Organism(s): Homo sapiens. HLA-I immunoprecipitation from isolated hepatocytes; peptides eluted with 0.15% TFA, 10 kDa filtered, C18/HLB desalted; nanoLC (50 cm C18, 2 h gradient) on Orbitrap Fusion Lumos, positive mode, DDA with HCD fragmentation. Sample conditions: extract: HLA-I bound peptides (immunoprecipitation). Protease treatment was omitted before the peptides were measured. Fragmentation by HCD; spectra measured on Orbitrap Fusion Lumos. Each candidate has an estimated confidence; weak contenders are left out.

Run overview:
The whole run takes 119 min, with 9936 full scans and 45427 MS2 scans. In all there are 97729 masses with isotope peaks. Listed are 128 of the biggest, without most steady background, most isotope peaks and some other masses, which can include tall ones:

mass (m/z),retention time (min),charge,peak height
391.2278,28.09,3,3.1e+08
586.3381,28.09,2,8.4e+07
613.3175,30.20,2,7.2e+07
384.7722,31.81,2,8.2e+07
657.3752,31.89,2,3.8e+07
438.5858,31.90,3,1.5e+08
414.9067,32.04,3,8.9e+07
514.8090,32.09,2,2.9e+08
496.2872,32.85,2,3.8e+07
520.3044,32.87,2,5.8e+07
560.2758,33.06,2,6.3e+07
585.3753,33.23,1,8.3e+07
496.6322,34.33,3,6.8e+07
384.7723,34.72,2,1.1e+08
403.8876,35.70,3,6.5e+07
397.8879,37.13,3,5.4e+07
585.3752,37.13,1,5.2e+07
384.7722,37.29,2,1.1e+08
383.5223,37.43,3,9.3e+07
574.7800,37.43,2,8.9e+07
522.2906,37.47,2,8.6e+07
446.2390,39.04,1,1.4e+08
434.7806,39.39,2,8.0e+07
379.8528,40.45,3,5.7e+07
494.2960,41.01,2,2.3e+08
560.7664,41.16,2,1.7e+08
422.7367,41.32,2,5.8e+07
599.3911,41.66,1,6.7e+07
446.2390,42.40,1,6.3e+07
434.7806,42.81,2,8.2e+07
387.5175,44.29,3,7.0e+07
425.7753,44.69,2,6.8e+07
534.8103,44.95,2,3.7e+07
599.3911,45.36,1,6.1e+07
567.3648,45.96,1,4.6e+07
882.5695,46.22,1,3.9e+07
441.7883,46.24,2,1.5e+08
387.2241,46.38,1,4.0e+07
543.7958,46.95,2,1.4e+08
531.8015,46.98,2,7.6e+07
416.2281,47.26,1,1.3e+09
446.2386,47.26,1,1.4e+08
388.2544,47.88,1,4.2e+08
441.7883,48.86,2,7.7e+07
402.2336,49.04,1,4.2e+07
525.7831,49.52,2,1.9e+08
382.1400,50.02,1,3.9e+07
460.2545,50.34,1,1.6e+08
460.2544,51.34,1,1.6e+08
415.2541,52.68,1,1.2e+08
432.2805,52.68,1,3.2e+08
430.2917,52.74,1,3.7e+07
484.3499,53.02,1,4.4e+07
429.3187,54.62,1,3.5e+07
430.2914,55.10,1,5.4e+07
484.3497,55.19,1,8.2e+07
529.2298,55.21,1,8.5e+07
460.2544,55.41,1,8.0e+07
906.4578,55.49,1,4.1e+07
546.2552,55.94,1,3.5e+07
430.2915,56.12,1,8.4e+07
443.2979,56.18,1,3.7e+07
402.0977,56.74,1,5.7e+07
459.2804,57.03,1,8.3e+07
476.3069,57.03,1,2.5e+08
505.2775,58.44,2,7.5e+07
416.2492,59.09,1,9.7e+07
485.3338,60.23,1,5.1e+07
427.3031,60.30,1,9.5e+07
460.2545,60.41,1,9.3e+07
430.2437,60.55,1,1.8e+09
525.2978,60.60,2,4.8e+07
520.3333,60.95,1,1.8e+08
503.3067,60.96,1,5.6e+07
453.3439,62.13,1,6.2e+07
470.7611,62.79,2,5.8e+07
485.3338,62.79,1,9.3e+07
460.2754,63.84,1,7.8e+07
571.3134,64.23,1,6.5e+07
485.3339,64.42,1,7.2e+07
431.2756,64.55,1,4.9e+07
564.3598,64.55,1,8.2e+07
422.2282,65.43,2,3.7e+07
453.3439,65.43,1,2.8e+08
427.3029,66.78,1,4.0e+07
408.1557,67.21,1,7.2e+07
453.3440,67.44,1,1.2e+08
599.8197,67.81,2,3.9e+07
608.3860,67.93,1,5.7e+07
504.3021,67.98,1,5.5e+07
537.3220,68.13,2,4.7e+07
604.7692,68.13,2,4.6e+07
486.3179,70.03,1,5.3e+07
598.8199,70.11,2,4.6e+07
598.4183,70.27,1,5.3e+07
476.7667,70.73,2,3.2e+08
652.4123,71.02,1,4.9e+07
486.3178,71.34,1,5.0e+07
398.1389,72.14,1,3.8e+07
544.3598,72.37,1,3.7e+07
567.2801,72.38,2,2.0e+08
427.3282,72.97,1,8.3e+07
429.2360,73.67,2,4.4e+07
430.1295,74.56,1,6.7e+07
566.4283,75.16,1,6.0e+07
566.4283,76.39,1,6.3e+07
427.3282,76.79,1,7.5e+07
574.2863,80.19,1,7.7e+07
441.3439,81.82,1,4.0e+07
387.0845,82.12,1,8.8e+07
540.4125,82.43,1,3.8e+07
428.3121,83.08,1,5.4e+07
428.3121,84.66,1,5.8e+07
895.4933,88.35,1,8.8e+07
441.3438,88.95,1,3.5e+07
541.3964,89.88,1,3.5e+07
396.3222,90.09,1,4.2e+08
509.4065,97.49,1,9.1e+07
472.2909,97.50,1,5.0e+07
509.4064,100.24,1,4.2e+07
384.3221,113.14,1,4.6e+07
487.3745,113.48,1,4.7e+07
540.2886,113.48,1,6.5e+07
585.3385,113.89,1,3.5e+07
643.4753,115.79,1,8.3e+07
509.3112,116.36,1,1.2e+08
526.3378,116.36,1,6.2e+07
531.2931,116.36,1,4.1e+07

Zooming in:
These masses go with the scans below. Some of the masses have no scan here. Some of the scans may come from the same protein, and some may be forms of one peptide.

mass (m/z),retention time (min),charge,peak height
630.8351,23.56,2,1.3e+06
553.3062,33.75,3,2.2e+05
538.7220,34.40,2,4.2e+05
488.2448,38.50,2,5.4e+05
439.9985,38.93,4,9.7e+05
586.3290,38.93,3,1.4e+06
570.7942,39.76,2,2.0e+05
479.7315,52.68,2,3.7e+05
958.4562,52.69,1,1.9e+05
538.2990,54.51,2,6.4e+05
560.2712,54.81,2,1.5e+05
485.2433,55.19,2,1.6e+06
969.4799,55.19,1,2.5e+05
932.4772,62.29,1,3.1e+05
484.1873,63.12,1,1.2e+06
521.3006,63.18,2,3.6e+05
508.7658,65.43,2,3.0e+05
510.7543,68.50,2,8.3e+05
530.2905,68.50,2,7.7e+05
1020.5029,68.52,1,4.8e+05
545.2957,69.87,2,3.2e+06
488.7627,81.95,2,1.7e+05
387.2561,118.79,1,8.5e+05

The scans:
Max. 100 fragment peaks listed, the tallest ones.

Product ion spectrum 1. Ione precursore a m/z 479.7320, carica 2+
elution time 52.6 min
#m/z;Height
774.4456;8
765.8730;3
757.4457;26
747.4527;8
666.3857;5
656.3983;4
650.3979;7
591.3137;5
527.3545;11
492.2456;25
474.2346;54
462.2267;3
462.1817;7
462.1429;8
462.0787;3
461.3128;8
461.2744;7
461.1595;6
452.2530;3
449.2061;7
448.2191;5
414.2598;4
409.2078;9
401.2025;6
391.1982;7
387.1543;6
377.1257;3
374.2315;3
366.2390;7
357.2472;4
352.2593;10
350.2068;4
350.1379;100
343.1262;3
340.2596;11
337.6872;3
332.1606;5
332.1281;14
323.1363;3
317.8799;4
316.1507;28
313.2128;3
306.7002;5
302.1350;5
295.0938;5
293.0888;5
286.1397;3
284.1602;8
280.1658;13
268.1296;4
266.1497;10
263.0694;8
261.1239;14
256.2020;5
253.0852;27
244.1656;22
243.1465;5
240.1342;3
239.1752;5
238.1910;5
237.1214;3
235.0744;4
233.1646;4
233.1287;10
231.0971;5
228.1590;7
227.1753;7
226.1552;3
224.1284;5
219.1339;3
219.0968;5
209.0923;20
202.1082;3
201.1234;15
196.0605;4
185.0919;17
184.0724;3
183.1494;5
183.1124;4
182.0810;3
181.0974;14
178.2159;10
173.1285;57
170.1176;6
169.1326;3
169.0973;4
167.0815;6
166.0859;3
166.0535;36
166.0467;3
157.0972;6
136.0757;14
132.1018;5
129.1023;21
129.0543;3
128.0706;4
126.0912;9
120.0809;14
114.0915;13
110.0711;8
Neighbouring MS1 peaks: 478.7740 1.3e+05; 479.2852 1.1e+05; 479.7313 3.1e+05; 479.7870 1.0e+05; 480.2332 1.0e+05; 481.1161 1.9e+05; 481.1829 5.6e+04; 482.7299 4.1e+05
Best hit: (pyro)-QPVTTVPSM(ox)
Match confidence: 99%
Competing matches: none
Source protein: UV radiation resistance-associated gene protein (UVRAG, Q9P2Y5)
Labelled peaks: 166.0535 y1, 181.0974 a2, 209.0923 b2, 235.0744 y2-H2O, 253.0852 y2, 266.1497 int. VPS-H2O, 280.1658 a3, 284.1602 int. VPS, 286.1397 y3-CH4SO, 332.1281 y3-H2O, 350.1379 y3, 391.1982 b4-H2O, 409.2078 b4, 449.2061 y4, 492.2456 b5-H2O, 591.3137 b6-H2O

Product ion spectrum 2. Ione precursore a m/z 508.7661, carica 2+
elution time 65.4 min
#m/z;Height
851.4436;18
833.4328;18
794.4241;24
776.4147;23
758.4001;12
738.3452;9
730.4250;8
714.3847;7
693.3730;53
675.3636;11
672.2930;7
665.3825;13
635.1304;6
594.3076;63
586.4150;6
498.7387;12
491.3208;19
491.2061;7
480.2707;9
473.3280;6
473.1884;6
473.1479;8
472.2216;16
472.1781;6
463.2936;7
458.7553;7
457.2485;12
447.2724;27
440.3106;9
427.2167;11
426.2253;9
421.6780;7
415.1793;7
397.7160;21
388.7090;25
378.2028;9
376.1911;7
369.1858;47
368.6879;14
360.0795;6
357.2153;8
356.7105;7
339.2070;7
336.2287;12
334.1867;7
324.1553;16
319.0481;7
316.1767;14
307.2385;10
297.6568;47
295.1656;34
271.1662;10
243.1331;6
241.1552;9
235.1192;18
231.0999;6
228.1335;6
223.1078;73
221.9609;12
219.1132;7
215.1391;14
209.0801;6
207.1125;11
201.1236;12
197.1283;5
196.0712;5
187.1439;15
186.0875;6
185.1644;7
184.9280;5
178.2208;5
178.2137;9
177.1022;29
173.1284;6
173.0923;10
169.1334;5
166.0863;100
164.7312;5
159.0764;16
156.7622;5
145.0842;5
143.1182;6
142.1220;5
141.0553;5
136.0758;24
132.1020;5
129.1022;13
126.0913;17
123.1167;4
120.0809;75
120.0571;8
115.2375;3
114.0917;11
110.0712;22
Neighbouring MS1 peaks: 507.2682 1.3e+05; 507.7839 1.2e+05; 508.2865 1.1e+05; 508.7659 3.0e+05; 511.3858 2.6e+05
Best hit: HPVLM(ox)VTGF
Match confidence: 99%
Competing matches: none
Source protein: Plasma membrane ascorbate-dependent reductase CYBRD1 (CYBRD1, Q53TN4)
Labelled peaks: 110.0712 imm H, 120.0809 imm F, 159.0764 int. TG, 166.0863 y1, 169.1334 int. PV-CO, 173.1284 int. VT-CO, 197.1283 int. PV, 201.1236 int. VT, 223.1078 y2, 235.1192 b2, 297.6568 b5++, 316.1767 b3-H2O, 324.1553 y3, 334.1867 b3, 388.7090 b7-H2O++, 397.7160 b7++, 426.2253 b8++, 447.2724 b4, 457.2485 int. PVLM(ox), 594.3076 b5, 665.3825 a6, 675.3636 b6-H2O, 693.3730 b6, 730.4250 b7-CH4SO, 776.4147 b7-H2O, 794.4241 b7, 833.4328 b8-H2O, 851.4436 b8

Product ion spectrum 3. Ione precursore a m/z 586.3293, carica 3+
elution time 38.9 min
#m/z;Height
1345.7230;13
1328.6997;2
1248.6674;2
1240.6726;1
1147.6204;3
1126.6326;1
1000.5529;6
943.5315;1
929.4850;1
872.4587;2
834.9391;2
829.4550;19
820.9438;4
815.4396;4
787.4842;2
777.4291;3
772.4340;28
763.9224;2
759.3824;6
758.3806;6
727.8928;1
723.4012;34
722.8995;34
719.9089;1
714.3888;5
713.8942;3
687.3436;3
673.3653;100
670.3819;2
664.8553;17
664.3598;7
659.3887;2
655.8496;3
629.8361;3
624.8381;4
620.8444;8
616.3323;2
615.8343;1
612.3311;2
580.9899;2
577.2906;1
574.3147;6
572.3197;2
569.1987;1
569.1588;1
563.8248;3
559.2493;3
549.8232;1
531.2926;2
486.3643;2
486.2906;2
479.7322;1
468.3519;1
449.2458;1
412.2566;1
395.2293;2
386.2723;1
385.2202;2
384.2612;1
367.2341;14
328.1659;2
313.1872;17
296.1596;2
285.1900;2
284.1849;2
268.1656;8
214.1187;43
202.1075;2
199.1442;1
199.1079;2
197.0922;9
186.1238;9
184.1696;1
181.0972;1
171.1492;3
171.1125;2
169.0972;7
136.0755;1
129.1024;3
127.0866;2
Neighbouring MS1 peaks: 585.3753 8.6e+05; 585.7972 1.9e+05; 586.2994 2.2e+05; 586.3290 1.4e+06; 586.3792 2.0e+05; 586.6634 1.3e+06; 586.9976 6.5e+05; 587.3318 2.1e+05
Best hit: VNVVPTFGKKKGPNANS
Match confidence: 99%
Competing matches: none
Source protein: Ubiquitin-like FUBI-ribosomal protein eS30 fusion protein (FAU, P62861)
Labelled peaks: 171.1125 int. PT-CO, 171.1492 int. VV-CO, 181.0972 int. PT-H2O, 186.1238 a2, 197.0922 b2-NH3, 199.1079 int. PT, 199.1442 int. VV, 214.1187 b2, 285.1900 a3, 296.1596 b3-NH3, 313.1872 b3, 384.2612 a4, 395.2293 b4-NH3, 412.2566 b4, 531.2926 int. PTFGK, 559.2493 y6, 574.3147 y11++, 615.8343 y12-H2O++, 616.3323 y12-H2O++ iso1, 624.8381 y12++, 659.3887 int. PTFGKK, 664.3598 y13-H2O++, 664.8553 y13-NH3++, 673.3653 y13++, 687.3436 y7, 713.8942 y14-H2O++, 714.3888 y14-NH3++, 722.8995 y14++, 723.4012 y14++ iso1, 763.9224 y15-NH3++, 772.4340 y15++, 815.4396 y8, 820.9438 y16-NH3++, 829.4550 y16++, 943.5315 y9, 1000.5529 y10, 1147.6204 y11, 1248.6674 y12, 1328.6997 y13-NH3, 1345.7230 y13

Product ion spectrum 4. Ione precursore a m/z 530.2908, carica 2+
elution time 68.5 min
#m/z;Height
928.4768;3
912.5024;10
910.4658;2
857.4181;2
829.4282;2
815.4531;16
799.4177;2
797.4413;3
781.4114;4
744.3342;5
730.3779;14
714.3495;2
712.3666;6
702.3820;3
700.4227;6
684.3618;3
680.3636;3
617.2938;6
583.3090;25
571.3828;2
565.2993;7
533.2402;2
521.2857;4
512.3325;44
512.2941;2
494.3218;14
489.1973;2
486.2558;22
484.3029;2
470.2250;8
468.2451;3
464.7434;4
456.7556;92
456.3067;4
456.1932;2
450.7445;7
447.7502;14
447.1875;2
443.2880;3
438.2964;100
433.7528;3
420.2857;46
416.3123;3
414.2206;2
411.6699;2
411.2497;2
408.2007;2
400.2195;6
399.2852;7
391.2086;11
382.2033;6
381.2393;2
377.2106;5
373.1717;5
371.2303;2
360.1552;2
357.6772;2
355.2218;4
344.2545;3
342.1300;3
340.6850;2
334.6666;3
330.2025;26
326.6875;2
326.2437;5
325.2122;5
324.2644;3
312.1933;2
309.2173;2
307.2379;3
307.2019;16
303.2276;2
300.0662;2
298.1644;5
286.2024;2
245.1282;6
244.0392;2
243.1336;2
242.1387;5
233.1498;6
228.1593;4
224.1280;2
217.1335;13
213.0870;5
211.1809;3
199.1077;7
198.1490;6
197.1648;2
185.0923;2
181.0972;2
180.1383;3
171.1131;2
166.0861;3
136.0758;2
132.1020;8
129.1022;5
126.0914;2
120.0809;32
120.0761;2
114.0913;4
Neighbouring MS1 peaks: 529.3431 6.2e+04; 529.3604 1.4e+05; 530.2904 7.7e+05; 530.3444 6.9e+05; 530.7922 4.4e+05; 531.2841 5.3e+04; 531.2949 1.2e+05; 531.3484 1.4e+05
Best hit: FPDEKIPTL
Match confidence: 99%
Competing matches: none
Source protein: Glycerophosphodiester phosphodiesterase 1 (GDE1, Q9NZC3)
Labelled peaks: 114.0913 y1-H2O, 120.0809 imm F, 132.1020 y1, 217.1335 a2, 233.1498 y2, 245.1282 b2, 312.1933 y3-H2O, 330.2025 y3, 342.1300 int. PDE, 360.1552 b3, 371.2303 int. EKI, 373.1717 int. DEK, 414.2206 b7++, 443.2880 y4, 447.7502 y8-H2O++, 456.7556 y8++, 464.7434 b8++, 470.2250 int. PDEK, 486.2558 int. DEKI, 489.1973 b4, 521.2857 precursor-H2O++, 571.3828 y5, 583.3090 int. PDEKI, 617.2938 b5, 680.3636 int. PDEKIP, 700.4227 y6, 702.3820 a6, 712.3666 b6-H2O, 730.3779 b6, 797.4413 y7-H2O, 815.4531 y7, 910.4658 b8-H2O, 912.5024 y8, 928.4768 b8

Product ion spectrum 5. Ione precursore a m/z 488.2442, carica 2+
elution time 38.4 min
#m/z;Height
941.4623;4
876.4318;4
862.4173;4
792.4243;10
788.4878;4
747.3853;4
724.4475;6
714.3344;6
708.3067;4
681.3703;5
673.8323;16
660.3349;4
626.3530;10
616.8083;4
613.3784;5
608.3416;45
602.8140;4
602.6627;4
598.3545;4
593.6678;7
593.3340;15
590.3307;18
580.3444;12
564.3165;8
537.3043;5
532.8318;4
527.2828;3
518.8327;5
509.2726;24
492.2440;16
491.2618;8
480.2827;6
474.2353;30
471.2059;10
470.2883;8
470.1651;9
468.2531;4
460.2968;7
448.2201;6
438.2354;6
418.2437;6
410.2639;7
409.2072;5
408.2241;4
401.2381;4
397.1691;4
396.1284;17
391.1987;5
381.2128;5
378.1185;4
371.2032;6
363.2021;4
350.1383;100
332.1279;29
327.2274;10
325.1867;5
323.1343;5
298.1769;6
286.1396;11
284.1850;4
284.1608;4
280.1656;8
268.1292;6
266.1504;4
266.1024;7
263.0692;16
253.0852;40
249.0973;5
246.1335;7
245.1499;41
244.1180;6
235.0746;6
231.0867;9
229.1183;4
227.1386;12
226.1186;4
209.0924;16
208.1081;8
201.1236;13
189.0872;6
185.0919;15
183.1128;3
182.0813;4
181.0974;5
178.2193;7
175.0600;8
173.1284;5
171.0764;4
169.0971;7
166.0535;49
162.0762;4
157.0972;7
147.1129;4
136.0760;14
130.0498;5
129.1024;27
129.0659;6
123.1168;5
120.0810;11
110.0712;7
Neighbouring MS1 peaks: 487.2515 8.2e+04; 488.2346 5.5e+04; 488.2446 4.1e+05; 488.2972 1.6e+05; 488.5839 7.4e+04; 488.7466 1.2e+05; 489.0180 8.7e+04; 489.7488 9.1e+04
Relative to scan 1, this peptide measures about 17.02 Da heavier. Recurring here: that scan's y1, y2 and y3. Shifted by that mass: scan 1's b2 to 226.1186.
Best hit: QPVTTVPSM(ox)
Match confidence: 99%
Competing matches: none
Source protein: UV radiation resistance-associated gene protein (UVRAG, Q9P2Y5)
Labelled peaks: 166.0535 y1, 189.0872 y2-CH4SO, 208.1081 b2-H2O, 209.0924 b2-NH3, 226.1186 b2, 235.0746 y2-H2O, 253.0852 y2, 266.1504 int. VPS-H2O, 280.1656 int. PVT-H2O, 284.1608 int. VPS, 286.1396 y3-CH4SO, 298.1769 int. PVT, 325.1867 b3, 332.1279 y3-H2O, 350.1383 y3, 401.2381 int. VTTV, 408.2241 b4-H2O, 409.2072 b4-NH3, 509.2726 b5-H2O, 527.2828 b5, 598.3545 a6, 608.3416 b6-H2O, 626.3530 b6, 792.4243 b8-H2O

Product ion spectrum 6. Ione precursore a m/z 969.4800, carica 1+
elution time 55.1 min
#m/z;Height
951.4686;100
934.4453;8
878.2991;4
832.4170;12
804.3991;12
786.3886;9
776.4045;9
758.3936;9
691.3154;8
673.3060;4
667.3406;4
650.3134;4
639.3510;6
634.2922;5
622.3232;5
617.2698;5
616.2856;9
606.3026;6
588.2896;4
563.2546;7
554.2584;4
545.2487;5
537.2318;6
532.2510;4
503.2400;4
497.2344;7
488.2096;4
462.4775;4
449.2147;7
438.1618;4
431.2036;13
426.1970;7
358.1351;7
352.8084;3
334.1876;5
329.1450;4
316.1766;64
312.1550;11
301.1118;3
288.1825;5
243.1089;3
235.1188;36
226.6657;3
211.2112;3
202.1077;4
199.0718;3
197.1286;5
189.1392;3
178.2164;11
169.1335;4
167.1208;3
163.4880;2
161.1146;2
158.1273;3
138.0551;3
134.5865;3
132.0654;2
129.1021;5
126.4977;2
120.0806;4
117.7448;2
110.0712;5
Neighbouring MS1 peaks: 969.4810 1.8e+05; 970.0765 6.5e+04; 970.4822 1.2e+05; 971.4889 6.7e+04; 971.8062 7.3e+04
Best hit: HPVDNAGLF
Match confidence: 99%
Competing matches: none
Source protein: ATP-binding cassette sub-family C member 5 (ABCC5, O15440)
Labelled peaks: 110.0712 imm H, 120.0806 imm F, 169.1335 int. PV-CO, 197.1286 int. PV, 235.1188 b2, 243.1089 int. NAG, 301.1118 int. DNA, 312.1550 int. PVD, 329.1450 int. VDN, 334.1876 b3, 358.1351 int. DNAG, 426.1970 int. PVDN, 431.2036 b4-H2O, 449.2147 b4, 497.2344 int. PVDNA, 545.2487 b5-H2O, 554.2584 int. PVDNAG, 563.2546 b5, 606.3026 a6, 616.2856 b6-H2O, 617.2698 b6-NH3, 634.2922 b6, 673.3060 b7-H2O, 691.3154 b7, 776.4045 a8, 786.3886 b8-H2O, 804.3991 b8, 832.4170 y8, 951.4686 precursor-H2O

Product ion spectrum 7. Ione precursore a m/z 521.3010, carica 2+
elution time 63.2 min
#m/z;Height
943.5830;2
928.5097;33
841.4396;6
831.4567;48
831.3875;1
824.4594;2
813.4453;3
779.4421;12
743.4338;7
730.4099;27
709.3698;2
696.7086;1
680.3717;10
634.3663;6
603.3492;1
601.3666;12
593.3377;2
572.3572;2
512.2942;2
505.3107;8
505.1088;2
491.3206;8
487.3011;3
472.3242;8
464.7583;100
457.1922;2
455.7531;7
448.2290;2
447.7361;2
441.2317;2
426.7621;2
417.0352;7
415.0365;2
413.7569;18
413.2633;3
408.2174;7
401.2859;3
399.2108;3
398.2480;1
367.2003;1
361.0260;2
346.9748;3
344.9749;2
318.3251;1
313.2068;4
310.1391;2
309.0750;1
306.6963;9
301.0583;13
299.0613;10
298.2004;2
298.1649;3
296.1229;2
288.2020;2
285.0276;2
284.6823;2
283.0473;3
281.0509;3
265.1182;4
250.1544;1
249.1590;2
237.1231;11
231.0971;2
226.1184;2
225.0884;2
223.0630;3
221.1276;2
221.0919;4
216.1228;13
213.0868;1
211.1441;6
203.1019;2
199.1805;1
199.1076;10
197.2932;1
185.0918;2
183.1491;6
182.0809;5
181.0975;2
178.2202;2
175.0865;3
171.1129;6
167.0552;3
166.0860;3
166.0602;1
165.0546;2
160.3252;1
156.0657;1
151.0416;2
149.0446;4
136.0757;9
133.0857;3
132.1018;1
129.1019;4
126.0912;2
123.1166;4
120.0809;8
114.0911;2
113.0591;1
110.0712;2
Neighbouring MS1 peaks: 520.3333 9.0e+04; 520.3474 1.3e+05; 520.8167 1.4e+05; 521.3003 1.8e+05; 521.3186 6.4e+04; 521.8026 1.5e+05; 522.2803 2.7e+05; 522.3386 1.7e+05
Best hit: IPTEEALRL
Match confidence: 99%
Competing matches: none
Source protein: Plectin (PLEC, Q15149)
Labelled peaks: 114.0911 y1-H2O, 132.1018 y1, 171.1129 int. PT-CO, 181.0975 int. PT-H2O, 183.1491 a2, 199.1076 int. PT, 203.1019 int. TE-CO, 211.1441 b2, 213.0868 int. TE-H2O, 231.0971 int. TE, 288.2020 y2, 401.2859 y3, 441.2317 b4, 455.7531 b8++, 457.1922 int. PTEE, 464.7583 y8++, 472.3242 y4, 512.2942 precursor-H2O++, 601.3666 y5, 730.4099 y6, 813.4453 y7-H2O, 831.4567 y7, 928.5097 y8

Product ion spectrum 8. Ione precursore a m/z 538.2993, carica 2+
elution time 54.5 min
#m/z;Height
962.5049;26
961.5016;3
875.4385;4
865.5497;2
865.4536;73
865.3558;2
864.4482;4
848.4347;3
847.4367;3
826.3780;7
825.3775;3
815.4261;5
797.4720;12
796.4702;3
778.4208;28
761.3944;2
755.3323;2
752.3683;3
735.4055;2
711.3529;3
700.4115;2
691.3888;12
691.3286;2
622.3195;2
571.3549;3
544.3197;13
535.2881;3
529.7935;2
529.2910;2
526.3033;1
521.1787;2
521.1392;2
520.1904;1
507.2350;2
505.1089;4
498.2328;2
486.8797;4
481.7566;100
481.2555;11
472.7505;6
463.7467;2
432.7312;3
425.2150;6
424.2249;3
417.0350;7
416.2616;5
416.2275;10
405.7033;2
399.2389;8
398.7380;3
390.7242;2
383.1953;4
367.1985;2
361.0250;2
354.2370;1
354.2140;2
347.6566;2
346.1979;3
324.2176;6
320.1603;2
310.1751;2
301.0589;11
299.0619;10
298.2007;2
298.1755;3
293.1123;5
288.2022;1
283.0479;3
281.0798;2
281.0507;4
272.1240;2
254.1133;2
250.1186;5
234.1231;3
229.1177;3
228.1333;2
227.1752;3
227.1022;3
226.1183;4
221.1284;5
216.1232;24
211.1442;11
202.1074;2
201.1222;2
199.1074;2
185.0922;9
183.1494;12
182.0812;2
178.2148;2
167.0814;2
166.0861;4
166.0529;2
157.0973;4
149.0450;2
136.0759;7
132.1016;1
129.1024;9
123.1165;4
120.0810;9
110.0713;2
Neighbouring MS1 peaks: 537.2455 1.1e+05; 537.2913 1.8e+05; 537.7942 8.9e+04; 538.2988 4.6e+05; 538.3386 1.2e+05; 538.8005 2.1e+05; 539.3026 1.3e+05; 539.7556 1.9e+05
Best hit: LPSSFQQRL
Match confidence: 99%
Competing matches: none
Source protein: Protein DGCR6L (DGCR6L, Q9BY27) (or a close relative)
Labelled peaks: 120.0810 imm F, 132.1016 y1, 157.0973 int. PS-CO, 167.0814 int. PS-H2O, 183.1494 a2, 185.0922 int. PS, 211.1442 b2, 254.1133 int. PSS-H2O, 272.1240 int. PSS, 288.2022 y2, 298.1755 b3, 346.1979 y5++, 367.1985 b4-H2O, 399.2389 y3-NH3, 416.2616 y3, 424.2249 y7-H2O++, 463.7467 b8-H2O++, 472.7505 b8++, 481.7566 y8++, 529.2910 precursor-H2O++, 529.7935 precursor-H2O++ iso1, 544.3197 y4, 691.3888 y5, 761.3944 y6-NH3, 778.4208 y6, 847.4367 y7-H2O, 865.4536 y7, 962.5049 y8

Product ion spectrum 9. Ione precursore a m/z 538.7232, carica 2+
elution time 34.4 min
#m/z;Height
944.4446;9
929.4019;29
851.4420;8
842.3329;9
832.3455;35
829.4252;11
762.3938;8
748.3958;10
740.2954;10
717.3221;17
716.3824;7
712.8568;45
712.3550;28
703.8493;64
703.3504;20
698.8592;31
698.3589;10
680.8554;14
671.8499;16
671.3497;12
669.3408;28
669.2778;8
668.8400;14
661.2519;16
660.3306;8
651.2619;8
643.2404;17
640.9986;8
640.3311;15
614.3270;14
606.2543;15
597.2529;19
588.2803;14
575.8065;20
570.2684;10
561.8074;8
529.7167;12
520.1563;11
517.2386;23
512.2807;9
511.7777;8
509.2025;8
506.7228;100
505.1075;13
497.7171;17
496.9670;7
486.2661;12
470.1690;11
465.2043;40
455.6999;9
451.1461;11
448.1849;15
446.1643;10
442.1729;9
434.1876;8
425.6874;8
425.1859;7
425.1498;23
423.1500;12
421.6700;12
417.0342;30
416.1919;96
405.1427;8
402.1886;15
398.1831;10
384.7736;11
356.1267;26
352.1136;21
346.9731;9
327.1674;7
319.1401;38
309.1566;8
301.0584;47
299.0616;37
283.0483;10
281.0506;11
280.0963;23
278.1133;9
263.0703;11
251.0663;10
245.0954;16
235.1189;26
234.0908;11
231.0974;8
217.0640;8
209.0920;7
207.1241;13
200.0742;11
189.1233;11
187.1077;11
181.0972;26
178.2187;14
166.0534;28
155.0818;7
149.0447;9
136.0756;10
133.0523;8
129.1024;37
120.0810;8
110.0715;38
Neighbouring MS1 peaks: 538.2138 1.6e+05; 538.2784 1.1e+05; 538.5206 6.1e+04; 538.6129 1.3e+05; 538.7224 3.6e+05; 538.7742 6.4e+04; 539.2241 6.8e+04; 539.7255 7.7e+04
Best hit: M(ox)PDEATPHY
Match confidence: 99%
Competing matches: none
Source protein: Alpha-mannosidase 2 (MAN2A1, Q16706)
Labelled peaks: 110.0715 imm H, 136.0756 imm Y, 181.0972 b2-CH4SO, 245.0954 b2, 319.1401 y2, 398.1831 y3-H2O, 416.1919 y3, 448.1849 b8++, 465.2043 y8++, 506.7228 precursor-CH4SO++, 517.2386 y4, 529.7167 precursor-H2O++, 570.2684 y5-H2O, 588.2803 y5, 597.2529 b6-CH4SO, 643.2404 b6-H2O, 661.2519 b6, 717.3221 y6, 740.2954 b7-H2O, 832.3455 y7, 929.4019 y8

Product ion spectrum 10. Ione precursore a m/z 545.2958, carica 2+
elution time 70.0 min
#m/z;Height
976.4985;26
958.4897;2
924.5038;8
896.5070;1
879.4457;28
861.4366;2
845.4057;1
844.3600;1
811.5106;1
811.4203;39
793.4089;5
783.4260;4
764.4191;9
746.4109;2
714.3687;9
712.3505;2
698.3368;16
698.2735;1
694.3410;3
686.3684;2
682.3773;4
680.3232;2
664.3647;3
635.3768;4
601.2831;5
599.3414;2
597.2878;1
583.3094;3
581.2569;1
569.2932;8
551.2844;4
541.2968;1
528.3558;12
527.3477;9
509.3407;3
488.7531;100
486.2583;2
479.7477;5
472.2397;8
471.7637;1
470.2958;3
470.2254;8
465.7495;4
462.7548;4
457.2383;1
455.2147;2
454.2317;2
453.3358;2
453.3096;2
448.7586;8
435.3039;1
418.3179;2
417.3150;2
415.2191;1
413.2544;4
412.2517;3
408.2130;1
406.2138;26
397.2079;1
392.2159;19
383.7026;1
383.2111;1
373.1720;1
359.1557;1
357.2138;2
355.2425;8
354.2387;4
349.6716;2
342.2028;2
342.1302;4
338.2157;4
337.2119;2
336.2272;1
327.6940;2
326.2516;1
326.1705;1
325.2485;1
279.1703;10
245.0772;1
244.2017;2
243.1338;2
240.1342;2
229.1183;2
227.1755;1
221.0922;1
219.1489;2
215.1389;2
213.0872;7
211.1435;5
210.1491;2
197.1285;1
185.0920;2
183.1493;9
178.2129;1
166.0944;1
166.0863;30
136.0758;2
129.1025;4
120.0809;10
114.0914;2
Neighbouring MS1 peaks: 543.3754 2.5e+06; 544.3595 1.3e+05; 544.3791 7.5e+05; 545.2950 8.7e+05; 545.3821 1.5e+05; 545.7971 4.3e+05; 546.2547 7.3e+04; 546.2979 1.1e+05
Best hit: LPDEKVELF
Match confidence: 99%
Competing matches: none
Source protein: Pericentriolar material 1 protein (PCM1, Q15154)
Labelled peaks: 120.0809 imm F, 166.0863 y1, 183.1493 a2, 185.0920 int. PD-CO, 211.1435 b2, 213.0872 int. PD, 215.1389 int. EL-CO, 229.1183 int. VE, 243.1338 int. EL, 245.0772 int. DE, 279.1703 y2, 326.1705 b3, 342.1302 int. PDE, 342.2028 int. VEL, 357.2138 int. EKV, 373.1720 int. DEK, 397.2079 b7-H2O++, 406.2138 b7++, 408.2130 y3, 455.2147 b4, 462.7548 b8++, 470.2254 int. PDEK, 470.2958 int. KVEL, 472.2397 int. DEKV, 479.7477 y8-H2O++, 486.2583 int. EKVE, 488.7531 y8++, 569.2932 int. PDEKV, 583.3094 b5, 635.3768 y5, 664.3647 b6-H2O, 682.3773 b6, 698.3368 int. PDEKVE, 746.4109 y6-H2O, 764.4191 y6, 783.4260 a7, 793.4089 b7-H2O, 811.4203 b7, 861.4366 y7-H2O, 879.4457 y7, 896.5070 a8, 924.5038 b8, 958.4897 y8-H2O, 976.4985 y8

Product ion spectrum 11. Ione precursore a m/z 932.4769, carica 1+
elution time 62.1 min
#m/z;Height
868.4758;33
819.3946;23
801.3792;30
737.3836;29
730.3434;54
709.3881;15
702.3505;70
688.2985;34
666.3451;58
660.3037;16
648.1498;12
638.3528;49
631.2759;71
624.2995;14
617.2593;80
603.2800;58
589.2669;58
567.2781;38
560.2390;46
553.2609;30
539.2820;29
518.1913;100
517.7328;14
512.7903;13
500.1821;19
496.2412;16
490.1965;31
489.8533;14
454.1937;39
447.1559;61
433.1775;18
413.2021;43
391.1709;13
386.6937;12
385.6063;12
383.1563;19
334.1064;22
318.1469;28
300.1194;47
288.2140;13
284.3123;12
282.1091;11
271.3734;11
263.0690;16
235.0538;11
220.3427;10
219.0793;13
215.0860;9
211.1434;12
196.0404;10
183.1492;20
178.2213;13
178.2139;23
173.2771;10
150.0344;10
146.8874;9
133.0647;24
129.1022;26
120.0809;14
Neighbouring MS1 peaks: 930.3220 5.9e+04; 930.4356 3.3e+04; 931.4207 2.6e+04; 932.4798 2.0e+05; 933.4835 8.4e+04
Best hit: LPSDM(ox)AVAL
Match confidence: 60%
Competing matches: PSDM(ox)AVALL [40%]
The evidence is split between these peptides.
Source protein: Plectin (PLEC, Q15149), if the peptide is right
Labelled peaks (first sequence): 183.1492 a2, 211.1434 b2, 413.2021 b4, 496.2412 b5-CH4SO, 560.2390 b5, 567.2781 b6-CH4SO, 603.2800 a6, 631.2759 b6, 666.3451 b7-CH4SO, 702.3505 a7, 730.3434 b7, 737.3836 b8-CH4SO, 801.3792 b8, 819.3946 y8, 868.4758 precursor-CH4SO

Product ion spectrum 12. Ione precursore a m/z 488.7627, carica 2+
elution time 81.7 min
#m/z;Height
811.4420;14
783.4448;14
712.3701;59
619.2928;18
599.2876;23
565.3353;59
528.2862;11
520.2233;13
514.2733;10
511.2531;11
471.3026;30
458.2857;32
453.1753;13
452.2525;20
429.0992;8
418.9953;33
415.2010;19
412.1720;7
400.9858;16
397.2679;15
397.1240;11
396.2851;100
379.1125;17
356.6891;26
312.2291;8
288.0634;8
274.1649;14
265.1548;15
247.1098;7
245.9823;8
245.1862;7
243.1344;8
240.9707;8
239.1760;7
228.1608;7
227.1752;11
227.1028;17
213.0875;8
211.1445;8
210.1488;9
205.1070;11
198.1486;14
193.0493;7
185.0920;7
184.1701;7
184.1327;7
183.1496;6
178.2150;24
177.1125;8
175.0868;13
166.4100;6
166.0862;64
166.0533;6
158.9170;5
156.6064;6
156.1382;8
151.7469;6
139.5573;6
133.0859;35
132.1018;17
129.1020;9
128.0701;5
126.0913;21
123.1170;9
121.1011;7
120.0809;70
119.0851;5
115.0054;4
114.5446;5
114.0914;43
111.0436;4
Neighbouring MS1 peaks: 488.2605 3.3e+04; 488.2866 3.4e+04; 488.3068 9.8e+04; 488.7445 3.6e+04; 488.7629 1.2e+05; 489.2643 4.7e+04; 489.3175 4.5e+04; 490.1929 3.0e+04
Best hit: IPSPGLM(ox)VF
Match confidence: 99%
Competing matches: none
Source protein: Sodium/potassium-transporting ATPase subunit beta-3 (ATP1B3, P54709)
Labelled peaks: 120.0809 imm F, 166.0862 y1, 183.1496 a2, 211.1445 b2, 265.1548 y2, 415.2010 int. PGLM(ox), 452.2525 b5, 514.2733 int. PGLM(ox)V, 565.3353 b6, 599.2876 int. PSPGLM(ox), 712.3701 b7, 783.4448 a8, 811.4420 b8

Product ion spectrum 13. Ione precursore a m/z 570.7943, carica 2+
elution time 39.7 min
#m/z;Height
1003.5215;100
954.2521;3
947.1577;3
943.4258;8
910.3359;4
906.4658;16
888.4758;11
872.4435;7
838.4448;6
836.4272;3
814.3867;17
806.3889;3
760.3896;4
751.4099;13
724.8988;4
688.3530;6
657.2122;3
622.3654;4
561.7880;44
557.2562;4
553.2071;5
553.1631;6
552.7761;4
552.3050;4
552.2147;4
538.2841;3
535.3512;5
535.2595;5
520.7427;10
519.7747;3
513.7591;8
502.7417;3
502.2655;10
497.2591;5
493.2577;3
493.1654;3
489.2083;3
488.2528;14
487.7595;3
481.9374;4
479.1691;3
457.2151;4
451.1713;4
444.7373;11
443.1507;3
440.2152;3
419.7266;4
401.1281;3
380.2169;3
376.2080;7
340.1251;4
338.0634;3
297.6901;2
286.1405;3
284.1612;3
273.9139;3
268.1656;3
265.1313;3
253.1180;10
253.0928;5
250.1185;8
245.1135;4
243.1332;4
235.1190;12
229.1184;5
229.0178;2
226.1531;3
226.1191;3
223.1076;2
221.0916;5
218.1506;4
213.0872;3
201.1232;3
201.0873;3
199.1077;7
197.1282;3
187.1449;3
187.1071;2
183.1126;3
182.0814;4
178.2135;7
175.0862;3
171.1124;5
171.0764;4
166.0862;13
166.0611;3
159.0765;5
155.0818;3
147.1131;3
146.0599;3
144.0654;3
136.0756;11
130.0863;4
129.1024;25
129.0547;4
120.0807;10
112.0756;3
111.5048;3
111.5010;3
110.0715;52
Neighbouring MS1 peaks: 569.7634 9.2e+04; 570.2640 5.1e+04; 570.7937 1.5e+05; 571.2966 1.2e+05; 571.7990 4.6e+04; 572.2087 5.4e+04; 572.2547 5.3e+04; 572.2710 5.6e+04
Best hit: HPARPTVESF
Match confidence: 75%
Competing matches: none
Source protein: Plectin (PLEC, Q15149), if the peptide is right
Labelled peaks: 110.0715 imm H, 120.0807 imm F, 166.0862 y1, 171.1124 int. PT-CO, 183.1126 int. TV-H2O, 199.1077 int. PT, 201.1232 int. TV, 229.1184 int. VE, 235.1190 b2, 253.1180 y2, 380.2169 b7++, 444.7373 b8++, 488.2528 b9++, 493.2577 y9-H2O++, 502.2655 y9++, 561.7880 precursor-H2O++, 622.3654 int. PARPTV, 888.4758 b8, 906.4658 y8, 1003.5215 y9

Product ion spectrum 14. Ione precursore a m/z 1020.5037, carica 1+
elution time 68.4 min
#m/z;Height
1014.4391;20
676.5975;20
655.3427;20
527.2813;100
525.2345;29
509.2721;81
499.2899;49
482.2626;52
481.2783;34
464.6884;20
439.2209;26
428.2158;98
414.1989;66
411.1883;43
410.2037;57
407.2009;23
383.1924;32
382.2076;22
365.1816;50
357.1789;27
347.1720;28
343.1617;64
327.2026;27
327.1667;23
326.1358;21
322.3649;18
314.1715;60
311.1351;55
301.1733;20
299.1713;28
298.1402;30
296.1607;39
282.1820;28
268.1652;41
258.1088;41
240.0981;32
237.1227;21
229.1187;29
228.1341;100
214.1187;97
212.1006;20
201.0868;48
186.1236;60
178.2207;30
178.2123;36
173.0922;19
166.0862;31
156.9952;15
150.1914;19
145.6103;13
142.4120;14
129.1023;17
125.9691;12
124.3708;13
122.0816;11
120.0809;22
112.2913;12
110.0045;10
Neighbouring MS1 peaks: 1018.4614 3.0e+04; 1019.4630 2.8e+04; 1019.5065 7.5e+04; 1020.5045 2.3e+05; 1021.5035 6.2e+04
Best hit: EAINVEQAF
Match confidence: 99%
Competing matches: none
Source protein: Ras-related protein Rab-7a (RAB7A, P51149)
Labelled peaks: 120.0809 imm F, 166.0862 y1, 173.0922 a2, 201.0868 b2, 237.1227 y2, 299.1713 int. AIN, 314.1715 b3, 327.2026 int. INV, 343.1617 int. NVE, 347.1720 y3-H2O, 357.1789 int. VEQ, 365.1816 y3, 410.2037 b4-H2O, 411.1883 b4-NH3, 428.2158 b4, 499.2899 a5, 509.2721 b5-H2O, 527.2813 b5

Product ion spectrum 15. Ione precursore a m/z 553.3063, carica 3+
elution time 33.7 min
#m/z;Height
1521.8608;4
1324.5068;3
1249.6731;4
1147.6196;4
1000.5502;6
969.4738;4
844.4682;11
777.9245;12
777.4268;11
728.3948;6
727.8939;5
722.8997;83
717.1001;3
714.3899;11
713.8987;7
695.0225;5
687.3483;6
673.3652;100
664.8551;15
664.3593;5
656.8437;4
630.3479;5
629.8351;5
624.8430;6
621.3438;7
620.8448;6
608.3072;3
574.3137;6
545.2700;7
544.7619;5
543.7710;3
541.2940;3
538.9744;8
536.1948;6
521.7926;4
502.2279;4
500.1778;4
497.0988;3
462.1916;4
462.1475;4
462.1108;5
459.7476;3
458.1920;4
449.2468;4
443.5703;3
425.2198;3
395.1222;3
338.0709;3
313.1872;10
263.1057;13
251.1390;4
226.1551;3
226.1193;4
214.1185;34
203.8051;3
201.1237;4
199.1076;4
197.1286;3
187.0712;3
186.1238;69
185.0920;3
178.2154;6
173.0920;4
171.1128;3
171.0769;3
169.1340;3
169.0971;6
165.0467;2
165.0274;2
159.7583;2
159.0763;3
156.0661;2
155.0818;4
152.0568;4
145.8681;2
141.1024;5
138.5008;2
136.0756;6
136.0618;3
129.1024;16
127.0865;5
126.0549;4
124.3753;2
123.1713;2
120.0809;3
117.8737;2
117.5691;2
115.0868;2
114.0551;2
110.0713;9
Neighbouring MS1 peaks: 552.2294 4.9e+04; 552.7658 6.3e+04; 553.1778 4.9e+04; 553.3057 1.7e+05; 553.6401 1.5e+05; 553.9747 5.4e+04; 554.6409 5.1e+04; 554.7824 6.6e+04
Compared with scan 3, the neutral mass is about 99.07 Da lighter. Recurring here: scan 3's y7, y10, y11, y11++, y12++, y13++ and y14++. Moved by the same mass: scan 3's b3 to 214.1185 (b2 here), b4 to 313.1872 (b3 here).
Best hit: NVVPTFGKKKGPNANS
Match confidence: 90%
Competing matches: none
Source protein: Ubiquitin-like FUBI-ribosomal protein eS30 fusion protein (FAU, P62861)
Labelled peaks: 120.0809 imm F, 127.0865 int. GP-CO, 155.0818 int. GP, 169.1340 int. VP-CO, 171.1128 int. PT-CO, 186.1238 a2, 197.1286 int. VP, 199.1076 int. PT, 214.1185 b2, 313.1872 b3, 449.2468 y13+++, 502.2279 y5, 574.3137 y11++, 624.8430 y12++, 664.3593 y13-H2O++, 664.8551 y13-NH3++, 673.3652 y13++, 687.3483 y7, 713.8987 y14-H2O++, 714.3899 y14-NH3++, 722.8997 y14++, 1000.5502 y10, 1147.6196 y11

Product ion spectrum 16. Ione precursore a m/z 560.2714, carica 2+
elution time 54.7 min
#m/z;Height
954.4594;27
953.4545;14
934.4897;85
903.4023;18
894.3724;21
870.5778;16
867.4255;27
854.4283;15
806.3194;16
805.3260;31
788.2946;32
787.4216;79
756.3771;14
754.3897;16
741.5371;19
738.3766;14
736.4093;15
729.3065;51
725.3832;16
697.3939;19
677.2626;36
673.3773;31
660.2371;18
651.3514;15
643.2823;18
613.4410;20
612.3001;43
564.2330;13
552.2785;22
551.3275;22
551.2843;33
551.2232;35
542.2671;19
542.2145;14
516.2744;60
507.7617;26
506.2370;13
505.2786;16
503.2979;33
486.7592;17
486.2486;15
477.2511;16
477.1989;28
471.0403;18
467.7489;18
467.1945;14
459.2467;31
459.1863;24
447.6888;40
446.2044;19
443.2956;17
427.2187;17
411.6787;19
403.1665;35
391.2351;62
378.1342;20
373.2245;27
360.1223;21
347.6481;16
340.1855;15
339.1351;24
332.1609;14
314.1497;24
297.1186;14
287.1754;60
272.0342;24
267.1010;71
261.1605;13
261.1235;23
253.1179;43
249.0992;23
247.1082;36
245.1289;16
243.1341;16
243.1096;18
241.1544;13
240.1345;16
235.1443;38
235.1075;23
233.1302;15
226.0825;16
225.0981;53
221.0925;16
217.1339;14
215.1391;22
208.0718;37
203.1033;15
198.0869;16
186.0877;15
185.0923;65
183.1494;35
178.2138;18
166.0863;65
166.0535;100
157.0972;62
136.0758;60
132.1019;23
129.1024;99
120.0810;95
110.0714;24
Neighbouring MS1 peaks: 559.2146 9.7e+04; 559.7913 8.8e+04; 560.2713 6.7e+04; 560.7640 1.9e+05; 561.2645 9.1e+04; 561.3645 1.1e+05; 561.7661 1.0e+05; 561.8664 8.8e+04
Best hit: KYVPYSESF
Match confidence: 99%
Competing matches: none
Source protein: Triacylglycerol hydrolase DDHD2 (DDHD2, O94830)
Labelled peaks: 120.0810 imm F, 136.0758 imm Y, 166.0863 y1, 235.1075 y2-H2O, 253.1179 y2, 373.2245 b3-H2O, 391.2351 b3, 651.3514 b5, 729.3065 y6, 738.3766 b6, 867.4255 b7, 954.4594 b8

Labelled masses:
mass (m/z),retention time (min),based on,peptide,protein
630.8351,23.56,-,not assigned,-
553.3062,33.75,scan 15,NVVPTFGKKKGPNANS,FAU
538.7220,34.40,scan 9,M(ox)PDEATPHY,MAN2A1
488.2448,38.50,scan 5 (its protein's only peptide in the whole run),QPVTTVPSM(ox),UVRAG (rests on one peptide)
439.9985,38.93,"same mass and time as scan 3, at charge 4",VNVVPTFGKKKGPNANS,FAU
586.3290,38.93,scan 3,VNVVPTFGKKKGPNANS,FAU
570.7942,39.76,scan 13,HPARPTVESF (uncertain),"PLEC, if the peptide is right"
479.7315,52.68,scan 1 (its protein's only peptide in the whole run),(pyro)-QPVTTVPSM(ox),UVRAG (rests on one peptide)
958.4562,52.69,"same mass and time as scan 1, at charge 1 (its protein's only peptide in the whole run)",(pyro)-QPVTTVPSM(ox),UVRAG (rests on one peptide)
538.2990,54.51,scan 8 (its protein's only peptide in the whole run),LPSSFQQRL,DGCR6L (or a close relative) (rests on one peptide)
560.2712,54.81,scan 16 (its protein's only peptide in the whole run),KYVPYSESF,DDHD2 (rests on one peptide)
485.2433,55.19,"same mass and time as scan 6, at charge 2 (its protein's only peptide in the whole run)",HPVDNAGLF,ABCC5 (rests on one peptide)
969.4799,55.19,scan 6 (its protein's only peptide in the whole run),HPVDNAGLF,ABCC5 (rests on one peptide)
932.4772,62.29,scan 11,LPSDM(ox)AVAL (uncertain),"PLEC, if the peptide is right"
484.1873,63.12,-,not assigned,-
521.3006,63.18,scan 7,IPTEEALRL,PLEC
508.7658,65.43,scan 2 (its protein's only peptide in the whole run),HPVLM(ox)VTGF,CYBRD1 (rests on one peptide)
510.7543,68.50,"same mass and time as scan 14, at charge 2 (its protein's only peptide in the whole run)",EAINVEQAF,RAB7A (rests on one peptide)
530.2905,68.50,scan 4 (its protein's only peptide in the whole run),FPDEKIPTL,GDE1 (rests on one peptide)
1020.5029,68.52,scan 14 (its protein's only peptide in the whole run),EAINVEQAF,RAB7A (rests on one peptide)
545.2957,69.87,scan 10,LPDEKVELF,PCM1
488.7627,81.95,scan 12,IPSPGLM(ox)VF,ATP1B3
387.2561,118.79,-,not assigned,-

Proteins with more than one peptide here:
- Scans 3 and 15: 2 peptides of Ubiquitin-like FUBI-ribosomal protein eS30 fusion protein (FAU, P62861). These scans cover residues 117-133 of its 133 residues.